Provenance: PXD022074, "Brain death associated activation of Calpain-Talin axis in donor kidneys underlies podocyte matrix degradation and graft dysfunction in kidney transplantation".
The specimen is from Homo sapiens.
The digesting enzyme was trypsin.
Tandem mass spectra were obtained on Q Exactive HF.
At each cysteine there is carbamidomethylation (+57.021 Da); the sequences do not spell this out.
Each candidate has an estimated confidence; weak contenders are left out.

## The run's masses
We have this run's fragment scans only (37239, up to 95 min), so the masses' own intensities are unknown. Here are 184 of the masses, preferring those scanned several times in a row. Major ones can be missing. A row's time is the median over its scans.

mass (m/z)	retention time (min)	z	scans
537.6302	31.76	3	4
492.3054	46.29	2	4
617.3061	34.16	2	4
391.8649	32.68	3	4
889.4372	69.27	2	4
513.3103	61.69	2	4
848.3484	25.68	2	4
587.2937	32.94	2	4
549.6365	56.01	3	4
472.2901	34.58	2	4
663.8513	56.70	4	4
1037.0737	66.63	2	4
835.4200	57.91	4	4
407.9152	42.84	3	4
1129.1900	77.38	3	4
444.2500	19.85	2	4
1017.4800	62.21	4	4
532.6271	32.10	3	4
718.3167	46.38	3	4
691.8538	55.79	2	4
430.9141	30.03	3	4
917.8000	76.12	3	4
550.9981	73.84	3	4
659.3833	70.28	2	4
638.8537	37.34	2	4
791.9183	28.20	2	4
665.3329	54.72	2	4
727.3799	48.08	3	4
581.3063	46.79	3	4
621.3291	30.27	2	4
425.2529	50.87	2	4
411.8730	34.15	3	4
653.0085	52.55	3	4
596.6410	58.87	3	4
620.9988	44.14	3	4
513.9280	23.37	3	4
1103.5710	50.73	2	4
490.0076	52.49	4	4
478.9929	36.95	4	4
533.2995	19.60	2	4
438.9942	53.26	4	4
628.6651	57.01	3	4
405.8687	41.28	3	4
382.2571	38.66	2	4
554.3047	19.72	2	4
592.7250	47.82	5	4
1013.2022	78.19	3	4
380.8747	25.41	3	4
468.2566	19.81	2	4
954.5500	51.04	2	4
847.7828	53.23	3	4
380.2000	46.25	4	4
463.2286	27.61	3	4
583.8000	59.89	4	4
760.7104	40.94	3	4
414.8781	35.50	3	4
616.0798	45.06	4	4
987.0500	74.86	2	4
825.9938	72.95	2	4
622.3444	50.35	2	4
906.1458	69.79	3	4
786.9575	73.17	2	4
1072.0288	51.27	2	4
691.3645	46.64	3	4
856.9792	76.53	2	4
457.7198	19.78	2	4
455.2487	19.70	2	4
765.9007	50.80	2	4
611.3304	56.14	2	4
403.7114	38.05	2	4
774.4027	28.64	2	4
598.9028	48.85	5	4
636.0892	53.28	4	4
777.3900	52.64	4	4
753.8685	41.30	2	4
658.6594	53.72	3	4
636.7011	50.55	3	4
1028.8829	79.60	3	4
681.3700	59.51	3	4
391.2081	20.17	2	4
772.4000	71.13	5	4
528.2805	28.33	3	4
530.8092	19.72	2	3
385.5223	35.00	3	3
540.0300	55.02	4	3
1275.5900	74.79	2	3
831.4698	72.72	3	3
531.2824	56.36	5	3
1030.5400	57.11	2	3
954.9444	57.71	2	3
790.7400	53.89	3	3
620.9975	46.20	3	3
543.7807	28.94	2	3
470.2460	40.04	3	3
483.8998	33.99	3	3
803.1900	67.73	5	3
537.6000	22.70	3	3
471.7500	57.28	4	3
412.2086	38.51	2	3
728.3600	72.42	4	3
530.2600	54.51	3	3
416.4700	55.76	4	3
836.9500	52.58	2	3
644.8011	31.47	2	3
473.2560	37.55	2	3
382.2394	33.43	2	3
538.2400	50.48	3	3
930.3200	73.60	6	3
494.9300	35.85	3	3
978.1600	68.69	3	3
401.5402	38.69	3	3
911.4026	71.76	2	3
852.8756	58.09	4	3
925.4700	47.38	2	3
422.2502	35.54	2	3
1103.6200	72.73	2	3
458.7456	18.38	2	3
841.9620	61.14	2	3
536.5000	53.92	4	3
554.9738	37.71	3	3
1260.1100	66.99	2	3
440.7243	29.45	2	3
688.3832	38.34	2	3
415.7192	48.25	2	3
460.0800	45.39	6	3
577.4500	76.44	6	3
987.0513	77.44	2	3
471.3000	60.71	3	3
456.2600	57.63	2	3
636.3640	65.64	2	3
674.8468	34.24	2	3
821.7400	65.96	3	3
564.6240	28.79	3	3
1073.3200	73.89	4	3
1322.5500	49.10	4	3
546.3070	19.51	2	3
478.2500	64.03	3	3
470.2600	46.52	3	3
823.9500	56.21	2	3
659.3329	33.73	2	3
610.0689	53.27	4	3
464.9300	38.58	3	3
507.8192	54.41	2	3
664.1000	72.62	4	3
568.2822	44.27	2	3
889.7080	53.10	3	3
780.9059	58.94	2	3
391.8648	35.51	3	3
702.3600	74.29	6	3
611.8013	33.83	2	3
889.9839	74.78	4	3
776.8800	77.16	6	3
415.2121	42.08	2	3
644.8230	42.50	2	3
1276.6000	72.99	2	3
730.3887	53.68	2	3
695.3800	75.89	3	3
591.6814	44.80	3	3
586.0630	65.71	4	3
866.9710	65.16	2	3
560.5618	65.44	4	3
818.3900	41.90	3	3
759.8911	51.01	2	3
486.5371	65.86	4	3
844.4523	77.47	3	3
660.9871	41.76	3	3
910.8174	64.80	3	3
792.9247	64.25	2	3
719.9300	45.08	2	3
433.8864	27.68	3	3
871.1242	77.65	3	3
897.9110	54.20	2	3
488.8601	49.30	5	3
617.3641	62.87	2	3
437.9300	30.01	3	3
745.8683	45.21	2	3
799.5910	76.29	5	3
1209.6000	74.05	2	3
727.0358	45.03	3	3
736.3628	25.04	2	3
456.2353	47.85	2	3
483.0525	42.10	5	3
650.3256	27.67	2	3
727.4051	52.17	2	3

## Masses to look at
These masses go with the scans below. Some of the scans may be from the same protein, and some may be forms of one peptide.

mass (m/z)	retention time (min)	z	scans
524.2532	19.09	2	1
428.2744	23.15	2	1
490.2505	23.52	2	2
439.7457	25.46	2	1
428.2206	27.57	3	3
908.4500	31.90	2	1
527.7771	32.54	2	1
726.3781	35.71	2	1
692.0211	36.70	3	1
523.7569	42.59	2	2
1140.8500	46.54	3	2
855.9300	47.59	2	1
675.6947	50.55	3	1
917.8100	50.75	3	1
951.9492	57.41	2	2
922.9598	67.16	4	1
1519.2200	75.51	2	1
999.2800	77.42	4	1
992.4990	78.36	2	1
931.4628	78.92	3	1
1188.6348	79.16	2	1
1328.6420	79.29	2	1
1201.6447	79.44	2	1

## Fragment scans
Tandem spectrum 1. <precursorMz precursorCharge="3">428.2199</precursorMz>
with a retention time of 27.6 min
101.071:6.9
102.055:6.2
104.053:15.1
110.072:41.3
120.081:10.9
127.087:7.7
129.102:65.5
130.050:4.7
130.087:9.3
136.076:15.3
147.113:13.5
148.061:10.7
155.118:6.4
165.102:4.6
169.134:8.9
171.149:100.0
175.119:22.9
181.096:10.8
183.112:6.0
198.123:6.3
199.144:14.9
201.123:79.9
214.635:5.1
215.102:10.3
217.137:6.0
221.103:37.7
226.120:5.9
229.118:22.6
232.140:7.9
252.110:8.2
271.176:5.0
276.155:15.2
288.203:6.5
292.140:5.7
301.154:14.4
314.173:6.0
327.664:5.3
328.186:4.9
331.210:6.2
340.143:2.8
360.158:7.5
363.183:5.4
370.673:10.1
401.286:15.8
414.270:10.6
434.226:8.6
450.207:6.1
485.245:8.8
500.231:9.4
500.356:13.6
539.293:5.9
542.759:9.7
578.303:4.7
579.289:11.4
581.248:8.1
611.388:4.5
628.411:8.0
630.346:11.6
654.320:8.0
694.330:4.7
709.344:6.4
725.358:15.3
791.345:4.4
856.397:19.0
Putative peptide: unknown

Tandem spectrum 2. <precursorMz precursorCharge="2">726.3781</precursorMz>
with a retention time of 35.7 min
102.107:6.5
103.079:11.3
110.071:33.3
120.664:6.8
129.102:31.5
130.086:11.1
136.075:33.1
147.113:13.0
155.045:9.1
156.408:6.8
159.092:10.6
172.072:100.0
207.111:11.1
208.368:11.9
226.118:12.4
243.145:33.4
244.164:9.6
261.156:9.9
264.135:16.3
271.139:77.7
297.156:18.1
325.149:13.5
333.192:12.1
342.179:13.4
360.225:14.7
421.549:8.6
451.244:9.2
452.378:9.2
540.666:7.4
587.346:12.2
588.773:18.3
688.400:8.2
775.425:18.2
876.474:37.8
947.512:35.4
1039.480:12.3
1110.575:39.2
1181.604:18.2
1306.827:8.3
Putative peptide: GNVAYATSTGGIVNK
ID confidence: confident
Competing matches: nothing close
Protein: Isoaspartyl peptidase/L-asparaginase (ASRGL1, Q7L266)
Marked peaks:
129.102	y1-H2O+
130.086	y1-NH3+
136.075	Imm-Y
147.113	y1+
155.045	b2-NH3+
172.072	b2+
243.145	a3+
261.156	y2+
271.139	b3+
325.149	b4-NH3+
342.179	b4+
360.225	y3+
587.346	y6+
688.400	y7+
775.425	y8+
876.474	y9+
947.512	y10+
1110.575	y11+
1181.604	y12+

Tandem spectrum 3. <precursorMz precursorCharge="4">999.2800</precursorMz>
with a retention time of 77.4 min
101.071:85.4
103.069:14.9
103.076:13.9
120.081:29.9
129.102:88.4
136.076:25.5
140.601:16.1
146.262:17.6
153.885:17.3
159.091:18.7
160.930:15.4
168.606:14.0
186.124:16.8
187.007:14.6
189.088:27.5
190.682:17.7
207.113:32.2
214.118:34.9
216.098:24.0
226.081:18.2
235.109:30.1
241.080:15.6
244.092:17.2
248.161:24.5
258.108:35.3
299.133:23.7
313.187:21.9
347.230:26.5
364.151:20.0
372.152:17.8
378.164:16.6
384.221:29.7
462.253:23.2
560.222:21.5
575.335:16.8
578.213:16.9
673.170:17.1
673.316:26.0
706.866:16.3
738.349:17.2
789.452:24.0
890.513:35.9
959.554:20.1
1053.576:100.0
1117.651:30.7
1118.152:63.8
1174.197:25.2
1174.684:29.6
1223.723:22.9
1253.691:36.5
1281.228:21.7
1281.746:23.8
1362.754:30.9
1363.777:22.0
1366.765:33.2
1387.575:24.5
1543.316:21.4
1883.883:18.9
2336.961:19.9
Putative peptide: TSQENISFETMYDVLSTKPVLNKLTVYTTLIDVTK as its M+2 isotope
ID confidence: confident
Competing matches: nothing close
Protein: Acid ceramidase (ASAH1, Q13510)
Marked peaks:
101.071	Imm-Q
120.081	Imm-F
129.102	y1-H2O+
136.076	Imm-Y
189.088	b2+
248.161	y2+
299.133	b3-H2O+
347.230	y3+
364.151	SFE internal
372.152	QEN internal
378.164	FET internal
462.253	y4+
560.222	b5+
575.335	y5+
673.316	b6+
789.452	y7+
890.513	y8+
959.554	y17++
1053.576	y9+
1117.651	y20++
1118.152	y20++ iso1
1174.197	y21++
1223.723	y22++
1253.691	y11+
1281.228	y23++
1362.754	y24++
1366.765	y12+
1543.316	y27++

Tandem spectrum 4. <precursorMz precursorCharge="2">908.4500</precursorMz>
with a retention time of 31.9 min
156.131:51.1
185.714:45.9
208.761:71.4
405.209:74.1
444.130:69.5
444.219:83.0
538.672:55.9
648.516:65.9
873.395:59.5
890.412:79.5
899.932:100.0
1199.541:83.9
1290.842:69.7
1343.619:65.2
Putative peptide: TRADKEGDYYVLNGSK
ID confidence: probable
Competing matches: nothing close
Protein: Short/branched chain specific acyl-CoA dehydrogenase, mitochondrial (ACADSB, P45954)
Marked peaks:
405.209	y4+
444.219	b4+
873.395	b8+
899.932	parent-NH3++
1199.541	b10+

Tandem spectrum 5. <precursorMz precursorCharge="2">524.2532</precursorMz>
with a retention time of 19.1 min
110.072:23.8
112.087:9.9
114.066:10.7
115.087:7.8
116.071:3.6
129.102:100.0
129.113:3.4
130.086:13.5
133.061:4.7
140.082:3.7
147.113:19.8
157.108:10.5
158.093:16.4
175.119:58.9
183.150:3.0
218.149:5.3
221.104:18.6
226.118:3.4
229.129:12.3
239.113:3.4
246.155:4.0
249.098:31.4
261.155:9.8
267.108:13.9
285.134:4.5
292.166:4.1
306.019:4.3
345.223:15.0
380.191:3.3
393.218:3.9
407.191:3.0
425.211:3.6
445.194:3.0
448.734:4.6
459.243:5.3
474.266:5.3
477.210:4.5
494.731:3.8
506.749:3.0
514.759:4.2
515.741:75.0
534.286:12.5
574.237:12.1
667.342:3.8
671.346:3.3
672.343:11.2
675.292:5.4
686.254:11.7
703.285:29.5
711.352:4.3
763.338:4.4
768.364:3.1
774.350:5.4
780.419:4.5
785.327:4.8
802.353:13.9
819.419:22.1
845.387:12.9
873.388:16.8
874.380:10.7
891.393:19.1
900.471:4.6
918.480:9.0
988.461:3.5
Putative peptide: RQCEEVAR
ID confidence: confident
Competing matches: nothing close
Protein: Galactokinase (GALK1, P51570)
Marked peaks:
112.087	Imm-R-NH3
129.113	a1+
157.108	y1-H2O+
158.093	y1-NH3+
175.119	y1+
229.129	y2-NH3+
246.155	y2+
345.223	y3+
445.194	b3+
474.266	y4+
515.741	parent-NH3++
574.237	b4+
686.254	b5-NH3+
703.285	b5+
763.338	y6+
774.350	a6+
785.327	b6-NH3+
802.353	b6+
845.387	a7+
873.388	b7+
874.380	y7-NH3+
891.393	y7+

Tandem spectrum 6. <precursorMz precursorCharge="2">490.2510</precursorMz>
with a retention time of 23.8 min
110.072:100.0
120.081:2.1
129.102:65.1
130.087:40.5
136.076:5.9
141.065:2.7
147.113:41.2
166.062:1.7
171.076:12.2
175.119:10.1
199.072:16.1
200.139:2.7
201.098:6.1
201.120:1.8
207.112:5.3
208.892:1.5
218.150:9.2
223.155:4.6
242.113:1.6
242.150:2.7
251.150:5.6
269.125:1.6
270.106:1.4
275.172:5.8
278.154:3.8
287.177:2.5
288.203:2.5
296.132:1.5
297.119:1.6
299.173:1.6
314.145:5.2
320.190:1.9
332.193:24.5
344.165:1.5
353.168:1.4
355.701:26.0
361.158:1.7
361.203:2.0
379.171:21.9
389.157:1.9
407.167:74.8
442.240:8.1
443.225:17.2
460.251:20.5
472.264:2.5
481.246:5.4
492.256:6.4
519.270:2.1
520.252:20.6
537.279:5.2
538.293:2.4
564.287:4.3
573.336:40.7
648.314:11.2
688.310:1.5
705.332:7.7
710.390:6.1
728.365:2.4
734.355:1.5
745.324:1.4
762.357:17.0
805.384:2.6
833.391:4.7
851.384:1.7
Putative peptide: KASEMASQK
ID confidence: probable
Competing matches: nothing close
Protein: Nebulette (NEBL, O76041)
Marked peaks:
129.102	y1-H2O+
130.087	y1-NH3+
147.113	y1+
200.139	b2+
275.172	y2+
287.177	b3+
344.165	b7-H2O++
353.168	b7++
481.246	parent-H2O++
564.287	y5+
688.310	b7-NH3+
705.332	b7+
762.357	y7-H2O+
833.391	b8+
851.384	y8+

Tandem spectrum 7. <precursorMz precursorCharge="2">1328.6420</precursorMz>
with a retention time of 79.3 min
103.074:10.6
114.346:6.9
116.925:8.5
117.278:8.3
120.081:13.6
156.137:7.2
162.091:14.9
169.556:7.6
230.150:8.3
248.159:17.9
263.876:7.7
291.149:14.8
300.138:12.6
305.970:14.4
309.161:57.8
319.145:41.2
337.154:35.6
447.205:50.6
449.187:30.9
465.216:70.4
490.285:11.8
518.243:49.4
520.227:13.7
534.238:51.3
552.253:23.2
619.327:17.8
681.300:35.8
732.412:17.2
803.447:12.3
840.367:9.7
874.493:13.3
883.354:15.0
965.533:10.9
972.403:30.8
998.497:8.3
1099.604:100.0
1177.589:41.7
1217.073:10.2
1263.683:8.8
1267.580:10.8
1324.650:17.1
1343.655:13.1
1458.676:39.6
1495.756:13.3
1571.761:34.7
Putative peptide: [Acetyl]-FFQSFSDALIDEDPQAALEELTK
ID confidence: probable
Competing matches: nothing close
Protein: Protein SGT1 homolog (SUGT1, Q9Y2Z0)
Marked peaks:
120.081	Imm-F
162.091	a1+
230.150	y2-H2O+
248.159	y2+
309.161	a2+
319.145	b2-H2O+
337.154	b2+
447.205	b3-H2O+
465.216	b3+
490.285	y4+
534.238	b4-H2O+
552.253	b4+
619.327	y5+
681.300	b5-H2O+
732.412	y6+
803.447	y7+
874.493	y8+
883.354	b7-H2O+
972.403	b8+
1099.604	y10+
1343.655	y12+
1458.676	y13+
1571.761	y14+

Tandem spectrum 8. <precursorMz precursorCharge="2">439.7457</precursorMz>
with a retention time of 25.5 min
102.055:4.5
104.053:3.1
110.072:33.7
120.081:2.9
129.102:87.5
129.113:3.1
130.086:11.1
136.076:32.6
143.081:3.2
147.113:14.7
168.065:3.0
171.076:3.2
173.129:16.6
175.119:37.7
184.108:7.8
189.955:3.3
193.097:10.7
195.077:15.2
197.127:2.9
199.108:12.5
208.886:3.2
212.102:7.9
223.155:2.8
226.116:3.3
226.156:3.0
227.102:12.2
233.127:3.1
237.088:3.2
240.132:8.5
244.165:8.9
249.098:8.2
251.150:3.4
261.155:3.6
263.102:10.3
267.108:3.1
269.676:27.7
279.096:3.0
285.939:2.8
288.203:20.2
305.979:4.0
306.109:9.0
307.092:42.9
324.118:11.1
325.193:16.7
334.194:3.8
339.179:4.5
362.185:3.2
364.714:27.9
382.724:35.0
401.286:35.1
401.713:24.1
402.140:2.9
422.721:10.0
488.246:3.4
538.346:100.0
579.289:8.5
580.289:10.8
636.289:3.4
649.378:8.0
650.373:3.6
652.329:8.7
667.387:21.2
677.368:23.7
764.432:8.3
Putative peptide: NPEHLIR
ID confidence: confident
Competing matches: nothing close
Protein: Annexin A9 (ANXA9, O76027)
Marked peaks:
102.055	Imm-E
110.072	Imm-H
129.113	Imm-R
175.119	y1+
184.108	a2+
195.077	b2-NH3+
199.108	PE-CO internal
212.102	b2+
223.155	HL-CO internal
227.102	PE internal
249.098	EH-H2O internal
251.150	HL internal
267.108	EH internal
269.676	y4++
288.203	y2+
324.118	b3-NH3+
325.193	y5-H2O++
334.194	y5++
382.724	y6++
401.286	y3+
538.346	y4+
649.378	y5-H2O+
667.387	y5+
764.432	y6+

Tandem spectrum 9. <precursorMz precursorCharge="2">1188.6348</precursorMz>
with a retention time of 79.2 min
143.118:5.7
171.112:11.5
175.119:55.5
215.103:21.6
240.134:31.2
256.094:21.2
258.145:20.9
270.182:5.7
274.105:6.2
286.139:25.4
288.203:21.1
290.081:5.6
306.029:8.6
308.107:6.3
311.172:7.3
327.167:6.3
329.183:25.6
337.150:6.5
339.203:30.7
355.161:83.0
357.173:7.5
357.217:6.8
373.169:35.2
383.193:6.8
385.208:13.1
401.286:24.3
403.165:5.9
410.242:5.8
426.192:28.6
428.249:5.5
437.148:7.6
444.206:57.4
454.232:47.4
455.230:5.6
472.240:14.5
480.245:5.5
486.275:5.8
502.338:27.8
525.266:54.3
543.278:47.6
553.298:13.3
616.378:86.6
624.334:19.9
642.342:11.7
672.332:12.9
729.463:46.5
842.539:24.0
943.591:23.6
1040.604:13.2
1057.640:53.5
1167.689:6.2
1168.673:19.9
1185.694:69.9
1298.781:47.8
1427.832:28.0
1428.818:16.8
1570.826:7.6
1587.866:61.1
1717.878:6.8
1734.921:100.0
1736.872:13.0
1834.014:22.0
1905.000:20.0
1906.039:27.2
Putative peptide: VDASVAVFCEIQNTLINTLIR
ID confidence: confident
Competing matches: nothing close
Protein: Short/branched chain specific acyl-CoA dehydrogenase, mitochondrial (ACADSB, P45954)
Marked peaks:
143.118	VA-CO internal
171.112	VA internal
175.119	y1+
215.103	b2+
256.094	DAS-H2O internal
258.145	a3+
270.182	VAV internal
274.105	DAS internal
286.139	b3+
288.203	y2+
290.081	CE internal
308.107	FC internal
311.172	NTL-H2O internal
329.183	NTL internal
355.161	b4-H2O+
373.169	b4+
401.286	y3+
403.165	CEI internal
437.148	FCE internal
454.232	b5-H2O+
472.240	b5+
502.338	y4+
525.266	b6-H2O+
543.278	b6+
616.378	y5+
624.334	b7-H2O+
642.342	b7+
729.463	y6+
842.539	y7+
943.591	y8+
1040.604	y9-NH3+
1057.640	y9+
1167.689	y10-H2O+
1168.673	y10-NH3+
1185.694	y10+
1298.781	y11+
1427.832	y12+
1570.826	y13-NH3+
1587.866	y13+
1717.878	y14-NH3+
1734.921	y14+
1834.014	y15+
1905.000	y16+

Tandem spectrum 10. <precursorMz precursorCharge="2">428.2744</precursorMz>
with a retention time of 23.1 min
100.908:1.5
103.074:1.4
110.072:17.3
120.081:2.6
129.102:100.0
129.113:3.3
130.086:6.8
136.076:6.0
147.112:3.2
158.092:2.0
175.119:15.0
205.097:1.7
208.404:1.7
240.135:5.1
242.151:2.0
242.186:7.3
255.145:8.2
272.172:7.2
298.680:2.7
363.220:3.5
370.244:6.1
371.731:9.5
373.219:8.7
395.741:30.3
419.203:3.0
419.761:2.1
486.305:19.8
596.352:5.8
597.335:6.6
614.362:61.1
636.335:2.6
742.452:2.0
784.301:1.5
Putative peptide: LKQITPR
ID confidence: confident
Competing matches: nothing close
Protein: Acyl-coenzyme A thioesterase 11 (ACOT11, Q8WXI4)
Marked peaks:
129.113	Imm-R
158.092	y1-NH3+
175.119	y1+
242.151	QI internal
242.186	b2+
255.145	y2-NH3+
272.172	y2+
298.680	y5-H2O++
363.220	y6-NH3++
370.244	b3+
371.731	y6++
373.219	y3+
419.761	parent-NH3++
486.305	y4+
596.352	y5-H2O+
597.335	y5-NH3+
614.362	y5+
742.452	y6+

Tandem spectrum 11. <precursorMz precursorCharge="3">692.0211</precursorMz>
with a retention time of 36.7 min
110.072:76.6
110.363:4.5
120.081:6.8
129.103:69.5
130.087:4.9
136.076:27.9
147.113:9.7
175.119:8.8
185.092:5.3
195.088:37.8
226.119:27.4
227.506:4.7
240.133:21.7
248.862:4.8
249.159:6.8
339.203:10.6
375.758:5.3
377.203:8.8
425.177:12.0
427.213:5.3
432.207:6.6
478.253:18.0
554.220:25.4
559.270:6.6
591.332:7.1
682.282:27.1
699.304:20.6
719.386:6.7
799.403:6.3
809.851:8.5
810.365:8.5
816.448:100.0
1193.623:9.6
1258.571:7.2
Putative peptide: HGTEEQKATYLPQLTTEK
ID confidence: confident
Competing matches: nothing close
Protein: Short/branched chain specific acyl-CoA dehydrogenase, mitochondrial (ACADSB, P45954)
Marked peaks:
110.072	Imm-H
129.103	y1-H2O+
130.087	y1-NH3+
136.076	Imm-Y
147.113	y1+
195.088	b2+
226.119	PQ internal
339.203	LPQ internal
377.203	y3+
425.177	b4+
432.207	b8-H2O++
478.253	y4+
554.220	b5+
591.332	y5+
682.282	b6+
719.386	y6+
810.365	b7+
816.448	y7+
1193.623	y10+

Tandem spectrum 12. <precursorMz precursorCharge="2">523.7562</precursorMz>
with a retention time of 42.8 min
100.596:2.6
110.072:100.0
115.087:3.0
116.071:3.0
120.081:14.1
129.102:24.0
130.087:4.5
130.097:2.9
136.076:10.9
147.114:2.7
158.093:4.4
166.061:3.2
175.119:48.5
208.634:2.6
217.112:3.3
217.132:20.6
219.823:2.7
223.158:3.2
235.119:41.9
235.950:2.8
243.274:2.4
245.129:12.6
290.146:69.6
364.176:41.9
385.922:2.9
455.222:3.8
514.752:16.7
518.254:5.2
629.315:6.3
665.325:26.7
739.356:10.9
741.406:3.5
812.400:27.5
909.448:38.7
Putative peptide: HPFFLDDR
ID confidence: confident
Competing matches: nothing close
Protein: Acid ceramidase (ASAH1, Q13510)
Marked peaks:
110.072	Imm-H
120.081	Imm-F
158.093	y1-NH3+
175.119	y1+
217.132	PF-CO internal
235.119	b2+
245.129	PF internal
290.146	y2+
364.176	b3-H2O+
455.222	y7++
514.752	parent-H2O++
518.254	y4+
665.325	y5+
739.356	b6-H2O+
812.400	y6+
909.448	y7+

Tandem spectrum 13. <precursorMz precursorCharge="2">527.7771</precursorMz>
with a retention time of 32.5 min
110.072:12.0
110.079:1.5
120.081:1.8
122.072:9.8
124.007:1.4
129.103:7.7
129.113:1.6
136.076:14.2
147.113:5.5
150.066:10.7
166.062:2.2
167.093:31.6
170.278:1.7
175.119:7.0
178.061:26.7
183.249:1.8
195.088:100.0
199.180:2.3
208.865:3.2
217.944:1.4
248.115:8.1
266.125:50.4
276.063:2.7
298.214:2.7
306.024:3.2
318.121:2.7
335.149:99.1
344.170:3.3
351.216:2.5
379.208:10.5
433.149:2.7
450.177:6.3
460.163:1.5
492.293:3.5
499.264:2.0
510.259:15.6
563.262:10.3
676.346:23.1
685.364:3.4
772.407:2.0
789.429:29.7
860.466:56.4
Putative peptide: GHALLIDCR
ID confidence: confident
Competing matches: nothing close
Protein: Galactokinase (GALK1, P51570)
Marked peaks:
110.072	Imm-H
129.113	Imm-R
167.093	a2+
175.119	y1+
195.088	b2+
248.115	b3-H2O+
266.125	b3+
276.063	DC internal
298.214	ALL internal
318.121	y2-NH3+
335.149	y2+
351.216	a4+
379.208	b4+
433.149	y3-NH3+
450.177	y3+
492.293	b5+
499.264	y8++
563.262	y4+
676.346	y5+
772.407	y6-NH3+
789.429	y6+
860.466	y7+

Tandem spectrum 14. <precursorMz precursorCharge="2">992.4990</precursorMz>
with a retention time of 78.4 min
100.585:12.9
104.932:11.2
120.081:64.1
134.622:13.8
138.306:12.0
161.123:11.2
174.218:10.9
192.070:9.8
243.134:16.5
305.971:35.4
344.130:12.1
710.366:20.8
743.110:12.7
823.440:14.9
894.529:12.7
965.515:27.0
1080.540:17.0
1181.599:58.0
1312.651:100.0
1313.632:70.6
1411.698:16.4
Putative peptide: AGIETTVMTDAAIFAVMSR
ID confidence: probable
Competing matches: nothing close
Protein: Translation initiation factor eIF2B subunit beta (EIF2B2, P49770)
Marked peaks:
120.081	Imm-F
243.134	IE internal
710.366	y6+
823.440	y7+
965.515	y9+
1080.540	y10+
1181.599	y11+
1312.651	y12+
1411.698	y13+

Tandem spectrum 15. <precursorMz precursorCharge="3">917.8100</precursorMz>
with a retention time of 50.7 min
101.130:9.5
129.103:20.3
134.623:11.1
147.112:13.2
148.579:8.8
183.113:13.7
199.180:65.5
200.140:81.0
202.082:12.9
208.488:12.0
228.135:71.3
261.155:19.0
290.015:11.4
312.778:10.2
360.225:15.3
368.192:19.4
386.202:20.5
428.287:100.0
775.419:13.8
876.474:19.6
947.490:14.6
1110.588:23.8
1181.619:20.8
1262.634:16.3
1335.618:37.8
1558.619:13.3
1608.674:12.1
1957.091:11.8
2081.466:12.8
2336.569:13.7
Putative peptide: NLGTVGAVALDCKGN[Deamidated]VAYATSTGGIVNK
ID confidence: possible
Competing matches: NLGTVGAVALDCKGNVAYATSTGGIVNK as its M+1 isotope - possible
A deamidated peptide is hard to tell from a heavier isotope of the unmodified one.
Protein: Isoaspartyl peptidase/L-asparaginase (ASRGL1, Q7L266)
Marked peaks, taking the likeliest candidate:
129.103	y1-H2O+
147.112	y1+
200.140	a2+
228.135	b2+
261.155	y2+
360.225	y3+
368.192	b4-H2O+
386.202	b4+
775.419	y8+
876.474	y9+
1110.588	y11+
1181.619	y12+
1262.634	y26++

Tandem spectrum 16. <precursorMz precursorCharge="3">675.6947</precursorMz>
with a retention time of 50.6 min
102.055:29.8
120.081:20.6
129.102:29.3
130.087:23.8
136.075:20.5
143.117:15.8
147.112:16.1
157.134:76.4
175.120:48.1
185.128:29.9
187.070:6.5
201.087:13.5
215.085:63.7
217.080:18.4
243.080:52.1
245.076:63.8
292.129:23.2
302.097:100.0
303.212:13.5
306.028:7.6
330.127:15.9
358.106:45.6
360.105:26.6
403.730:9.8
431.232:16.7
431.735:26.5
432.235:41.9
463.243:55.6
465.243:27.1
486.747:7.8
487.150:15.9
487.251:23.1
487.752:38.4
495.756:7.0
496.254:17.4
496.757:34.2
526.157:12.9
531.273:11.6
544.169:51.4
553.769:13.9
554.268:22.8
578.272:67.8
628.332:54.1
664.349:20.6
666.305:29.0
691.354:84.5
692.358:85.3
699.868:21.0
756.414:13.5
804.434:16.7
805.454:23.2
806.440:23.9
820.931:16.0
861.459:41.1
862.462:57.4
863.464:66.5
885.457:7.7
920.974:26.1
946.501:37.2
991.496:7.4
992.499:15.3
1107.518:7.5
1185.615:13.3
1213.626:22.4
Putative peptide: AIAEELAPERGFLPPASEK
ID confidence: confident
Competing matches: nothing close
Protein: Betaine--homocysteine S-methyltransferase 1 (BHMT, Q93088) (or a close relative)
Marked peaks:
102.055	Imm-E
120.081	Imm-F
129.102	y1-H2O+
130.087	y1-NH3+
147.112	y1+
157.134	a2+
185.128	b2+
330.127	AEE internal
531.273	y5+
628.332	y6+
664.349	y12++
691.354	y13-NH3++
699.868	y13++
756.414	y14++
820.931	y15++
885.457	y16++
920.974	y17++
1213.626	y11-NH3+

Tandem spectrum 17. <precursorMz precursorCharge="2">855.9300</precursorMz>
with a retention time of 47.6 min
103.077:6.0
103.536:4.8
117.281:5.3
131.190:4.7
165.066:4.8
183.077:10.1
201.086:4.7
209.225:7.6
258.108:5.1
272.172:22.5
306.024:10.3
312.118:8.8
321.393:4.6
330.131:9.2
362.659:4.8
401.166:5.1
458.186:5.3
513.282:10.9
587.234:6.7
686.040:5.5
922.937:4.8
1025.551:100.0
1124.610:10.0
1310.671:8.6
Putative peptide: [Acetyl]-ASEAGEVPFNHEILR
ID confidence: unlikely
Competing matches: nothing close
Protein: COP9 signalosome complex subunit 6 (COPS6, Q7L5N1), if the peptide is right
Marked peaks:
183.077	b2-H2O+
201.086	b2+
258.108	EAG internal
312.118	b3-H2O+
330.131	b3+
401.166	b4+
458.186	b5+
513.282	y8++
587.234	b6+
1025.551	y8+
1124.610	y9+
1310.671	y11+

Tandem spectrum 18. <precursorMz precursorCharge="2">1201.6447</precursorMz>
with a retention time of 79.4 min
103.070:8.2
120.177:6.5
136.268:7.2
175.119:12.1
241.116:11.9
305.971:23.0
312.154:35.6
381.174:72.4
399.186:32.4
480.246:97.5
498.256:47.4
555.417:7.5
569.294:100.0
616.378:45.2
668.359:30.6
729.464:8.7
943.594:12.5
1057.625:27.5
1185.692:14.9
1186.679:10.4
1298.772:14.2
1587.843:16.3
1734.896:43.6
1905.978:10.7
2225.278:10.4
Relative to scan 9, the neutral mass is about 26.02 Da heavier. The peaks in common include that scan's y5+, y6+, y8+, y9+, y10+, y11+, y13+ and y14+. Moved by the same mass: that scan's b2+ to 241.116, b3+ to 312.154, b4+ to 399.186, b5+ to 498.256, b6+ to 569.294.
Putative peptide: [Delta:H(2)C(2)]-VDASVAVFCEIQNTLINTLIR
ID confidence: probable
Competing matches: nothing close
Protein: Short/branched chain specific acyl-CoA dehydrogenase, mitochondrial (ACADSB, P45954)
Marked peaks:
175.119	y1+
241.116	b2+
312.154	b3+
381.174	b4-H2O+
399.186	b4+
480.246	b5-H2O+
498.256	b5+
569.294	b6+
616.378	y5+
668.359	b7+
729.464	y6+
943.594	y8+
1057.625	y9+
1185.692	y10+
1298.772	y11+
1587.843	y13+
1734.896	y14+

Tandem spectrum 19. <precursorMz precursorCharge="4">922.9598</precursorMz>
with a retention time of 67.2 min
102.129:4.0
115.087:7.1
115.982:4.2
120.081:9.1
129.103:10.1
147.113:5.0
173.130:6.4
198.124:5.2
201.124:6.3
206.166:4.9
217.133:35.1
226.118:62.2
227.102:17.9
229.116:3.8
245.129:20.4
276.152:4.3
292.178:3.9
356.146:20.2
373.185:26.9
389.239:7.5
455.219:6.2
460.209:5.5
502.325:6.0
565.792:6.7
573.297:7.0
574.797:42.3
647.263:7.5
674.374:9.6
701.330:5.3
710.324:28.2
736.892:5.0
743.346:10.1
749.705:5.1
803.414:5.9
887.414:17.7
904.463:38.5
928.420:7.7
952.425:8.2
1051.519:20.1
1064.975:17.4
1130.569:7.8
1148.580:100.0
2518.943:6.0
Putative peptide: LSPQFPNEEDSFHKFVAPEEVLPFTEGDILEK
ID confidence: probable
Competing matches: nothing close
Protein: Translation initiation factor eIF2B subunit beta (EIF2B2, P49770)
Marked peaks:
120.081	Imm-F
129.103	y1-H2O+
147.113	y1+
173.130	a2+
198.124	PQ-CO internal
201.124	b2+
217.133	FP-CO internal
226.118	PQ internal
227.102	PE internal
229.116	EV internal
245.129	FP internal
276.152	y2+
356.146	PEE internal
373.185	PQF internal
389.239	y3+
502.325	y4+
565.792	y10-H2O++
573.297	b5+
574.797	y10++
647.263	PFTEGD internal
674.374	y6+
736.892	y13-NH3++
803.414	y7+
904.463	y8+
1051.519	y9+
1130.569	y10-H2O+
1148.580	y10+

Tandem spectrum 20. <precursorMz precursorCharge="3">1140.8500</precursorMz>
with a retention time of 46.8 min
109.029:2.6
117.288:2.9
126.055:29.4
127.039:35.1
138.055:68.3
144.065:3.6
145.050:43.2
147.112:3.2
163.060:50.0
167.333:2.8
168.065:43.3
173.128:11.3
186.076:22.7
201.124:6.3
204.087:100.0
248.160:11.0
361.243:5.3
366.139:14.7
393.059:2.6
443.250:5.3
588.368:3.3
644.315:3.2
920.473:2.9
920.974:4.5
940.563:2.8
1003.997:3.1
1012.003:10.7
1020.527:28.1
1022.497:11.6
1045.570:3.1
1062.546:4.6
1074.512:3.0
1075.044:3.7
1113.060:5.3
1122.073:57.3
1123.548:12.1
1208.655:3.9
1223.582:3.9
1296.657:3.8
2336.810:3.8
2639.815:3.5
Putative peptide: TVLEN[Glycan:HexNAc2Hex6]STSYEEAKNLLTK as its M+2 isotope
ID confidence: probable
Competing matches: nothing close
Protein: Acid ceramidase (ASAH1, Q13510)
Marked peaks:
138.055	HexNAc fragment oxonium
144.065	HexNAc fragment oxonium
147.112	y1+
168.065	HexNAc-2H2O oxonium
173.128	a2+
186.076	HexNAc-H2O oxonium
201.124	b2+
204.087	HexNAc oxonium
248.160	y2+
361.243	y3+
366.139	HexHexNAc oxonium
443.250	b4+
588.368	y5+
644.315	b6+
920.473	y16++
920.974	y16++ iso1
1020.527	Y0++
1045.570	y9+
1122.073	Y1++
1208.655	y10+

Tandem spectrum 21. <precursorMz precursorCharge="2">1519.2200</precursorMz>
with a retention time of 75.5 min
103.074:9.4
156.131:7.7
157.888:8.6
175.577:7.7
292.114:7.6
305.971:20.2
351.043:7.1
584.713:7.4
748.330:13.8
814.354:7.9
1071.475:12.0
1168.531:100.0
Putative peptide: NLQGLLQMAITAGSEEPDPPPEPMSEER as its M+1 isotope
ID confidence: possible
Competing matches: nothing close
Protein: Hsp70-binding protein 1 (HSPBP1, Q9NZL4), if the peptide is right
Marked peaks:
748.330	y6+
1071.475	y9+
1168.531	y10+

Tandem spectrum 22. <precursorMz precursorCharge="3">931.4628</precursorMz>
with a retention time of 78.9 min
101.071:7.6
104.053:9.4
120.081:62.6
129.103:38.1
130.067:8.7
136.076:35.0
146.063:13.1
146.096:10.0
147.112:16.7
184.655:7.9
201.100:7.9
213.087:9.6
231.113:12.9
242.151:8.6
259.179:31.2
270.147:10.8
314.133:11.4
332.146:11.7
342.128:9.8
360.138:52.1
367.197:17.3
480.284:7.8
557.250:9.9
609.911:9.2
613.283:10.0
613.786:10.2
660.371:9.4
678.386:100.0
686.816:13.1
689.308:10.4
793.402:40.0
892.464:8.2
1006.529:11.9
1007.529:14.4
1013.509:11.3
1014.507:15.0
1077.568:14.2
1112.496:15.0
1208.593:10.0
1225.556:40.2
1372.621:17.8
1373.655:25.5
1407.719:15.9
Putative peptide: [Acetyl]-MWISSAEHAGLFLVMANVDPTIGYK
ID confidence: probable
Competing matches: nothing close
Protein: Short/branched chain specific acyl-CoA dehydrogenase, mitochondrial (ACADSB, P45954)
Marked peaks:
104.053	Imm-M
120.081	Imm-F
129.103	y1-H2O+
136.076	Imm-Y
146.063	a1+
147.112	y1+
213.087	DP internal
231.113	VM internal
242.151	AGL internal
314.133	DPT internal
332.146	a2+
342.128	b2-H2O+
360.138	b2+
367.197	y3+
480.284	y4+
613.283	b11++
613.786	b11++ iso1
660.371	y6-H2O+
678.386	y6+
686.816	b12++
793.402	y7+
892.464	y8+
1006.529	y9+
1007.529	y9+ iso1
1077.568	y10+
1112.496	b10+
1208.593	y11+
1225.556	b11+
1372.621	b12+

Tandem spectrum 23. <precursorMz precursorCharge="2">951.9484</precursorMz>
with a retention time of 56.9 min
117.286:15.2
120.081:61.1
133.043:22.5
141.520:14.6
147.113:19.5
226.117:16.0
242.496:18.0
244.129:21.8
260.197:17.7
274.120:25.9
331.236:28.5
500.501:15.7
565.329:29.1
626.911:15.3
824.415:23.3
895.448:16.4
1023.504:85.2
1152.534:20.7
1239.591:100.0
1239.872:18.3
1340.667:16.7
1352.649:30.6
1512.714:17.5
Putative peptide: VGSFCLSEAGAGSDSFALK
ID confidence: confident
Competing matches: nothing close
Protein: Short/branched chain specific acyl-CoA dehydrogenase, mitochondrial (ACADSB, P45954)
Marked peaks:
120.081	Imm-F
133.043	Imm-C(cam)
147.113	y1+
226.117	b3-H2O+
244.129	b3+
260.197	y2+
274.120	CL internal
331.236	y3+
565.329	y5+
824.415	y8+
895.448	y9+
1023.504	y11+
1152.534	y12+
1239.591	y13+
1352.649	y14+
1512.714	y15+

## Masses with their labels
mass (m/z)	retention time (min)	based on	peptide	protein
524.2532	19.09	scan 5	RQCEEVAR	GALK1
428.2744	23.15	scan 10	LKQITPR	ACOT11
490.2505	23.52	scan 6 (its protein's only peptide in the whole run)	KASEMASQK	NEBL (rests on one peptide)
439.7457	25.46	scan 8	NPEHLIR	ANXA9
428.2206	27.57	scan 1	no label	-
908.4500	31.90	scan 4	TRADKEGDYYVLNGSK	ACADSB
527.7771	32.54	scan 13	GHALLIDCR	GALK1
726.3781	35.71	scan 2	GNVAYATSTGGIVNK	ASRGL1
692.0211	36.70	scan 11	HGTEEQKATYLPQLTTEK	ACADSB
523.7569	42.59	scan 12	HPFFLDDR	ASAH1
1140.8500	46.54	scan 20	TVLEN[Glycan:HexNAc2Hex6]STSYEEAKNLLTK as its M+2 isotope	ASAH1
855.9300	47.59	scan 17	[Acetyl]-ASEAGEVPFNHEILR (only a guess)	COPS6, if the peptide is right
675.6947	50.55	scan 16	AIAEELAPERGFLPPASEK	BHMT (or a close relative)
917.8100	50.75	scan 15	NLGTVGAVALDCKGN[Deamidated]VAYATSTGGIVNK (uncertain)	ASRGL1
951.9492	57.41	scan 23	VGSFCLSEAGAGSDSFALK	ACADSB
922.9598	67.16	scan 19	LSPQFPNEEDSFHKFVAPEEVLPFTEGDILEK	EIF2B2
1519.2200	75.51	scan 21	NLQGLLQMAITAGSEEPDPPPEPMSEER as its M+1 isotope (uncertain)	HSPBP1, if the peptide is right
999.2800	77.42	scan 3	TSQENISFETMYDVLSTKPVLNKLTVYTTLIDVTK as its M+2 isotope	ASAH1
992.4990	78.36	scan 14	AGIETTVMTDAAIFAVMSR	EIF2B2
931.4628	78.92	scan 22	[Acetyl]-MWISSAEHAGLFLVMANVDPTIGYK	ACADSB
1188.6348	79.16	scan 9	VDASVAVFCEIQNTLINTLIR	ACADSB
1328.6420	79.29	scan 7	[Acetyl]-FFQSFSDALIDEDPQAALEELTK	SUGT1
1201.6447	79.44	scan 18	[Delta:H(2)C(2)]-VDASVAVFCEIQNTLINTLIR	ACADSB

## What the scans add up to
- Scans 2 and 15: 2 peptides of Isoaspartyl peptidase/L-asparaginase (ASRGL1, Q7L266). These scans cover residues 165-192 of its 308 residues.
- Scans 3, 12 and 20: 3 peptides of Acid ceramidase (ASAH1, Q13510). These scans cover residues 255-272, 326-333 and 344-378 of its 395 residues.
- Scans 4, 9, 11, 18, 22 and 23: 5 peptides of Short/branched chain specific acyl-CoA dehydrogenase, mitochondrial (ACADSB, P45954). These scans cover residues 131-151 and 153-230 of its 432 residues.
- Scans 5 and 13: 2 peptides of Galactokinase (GALK1, P51570). These scans cover residues 196-204 and 241-248 of its 392 residues.
- Scans 14 and 19: 2 peptides of Translation initiation factor eIF2B subunit beta (EIF2B2, P49770). These scans cover residues 210-228 and 274-305 of its 351 residues.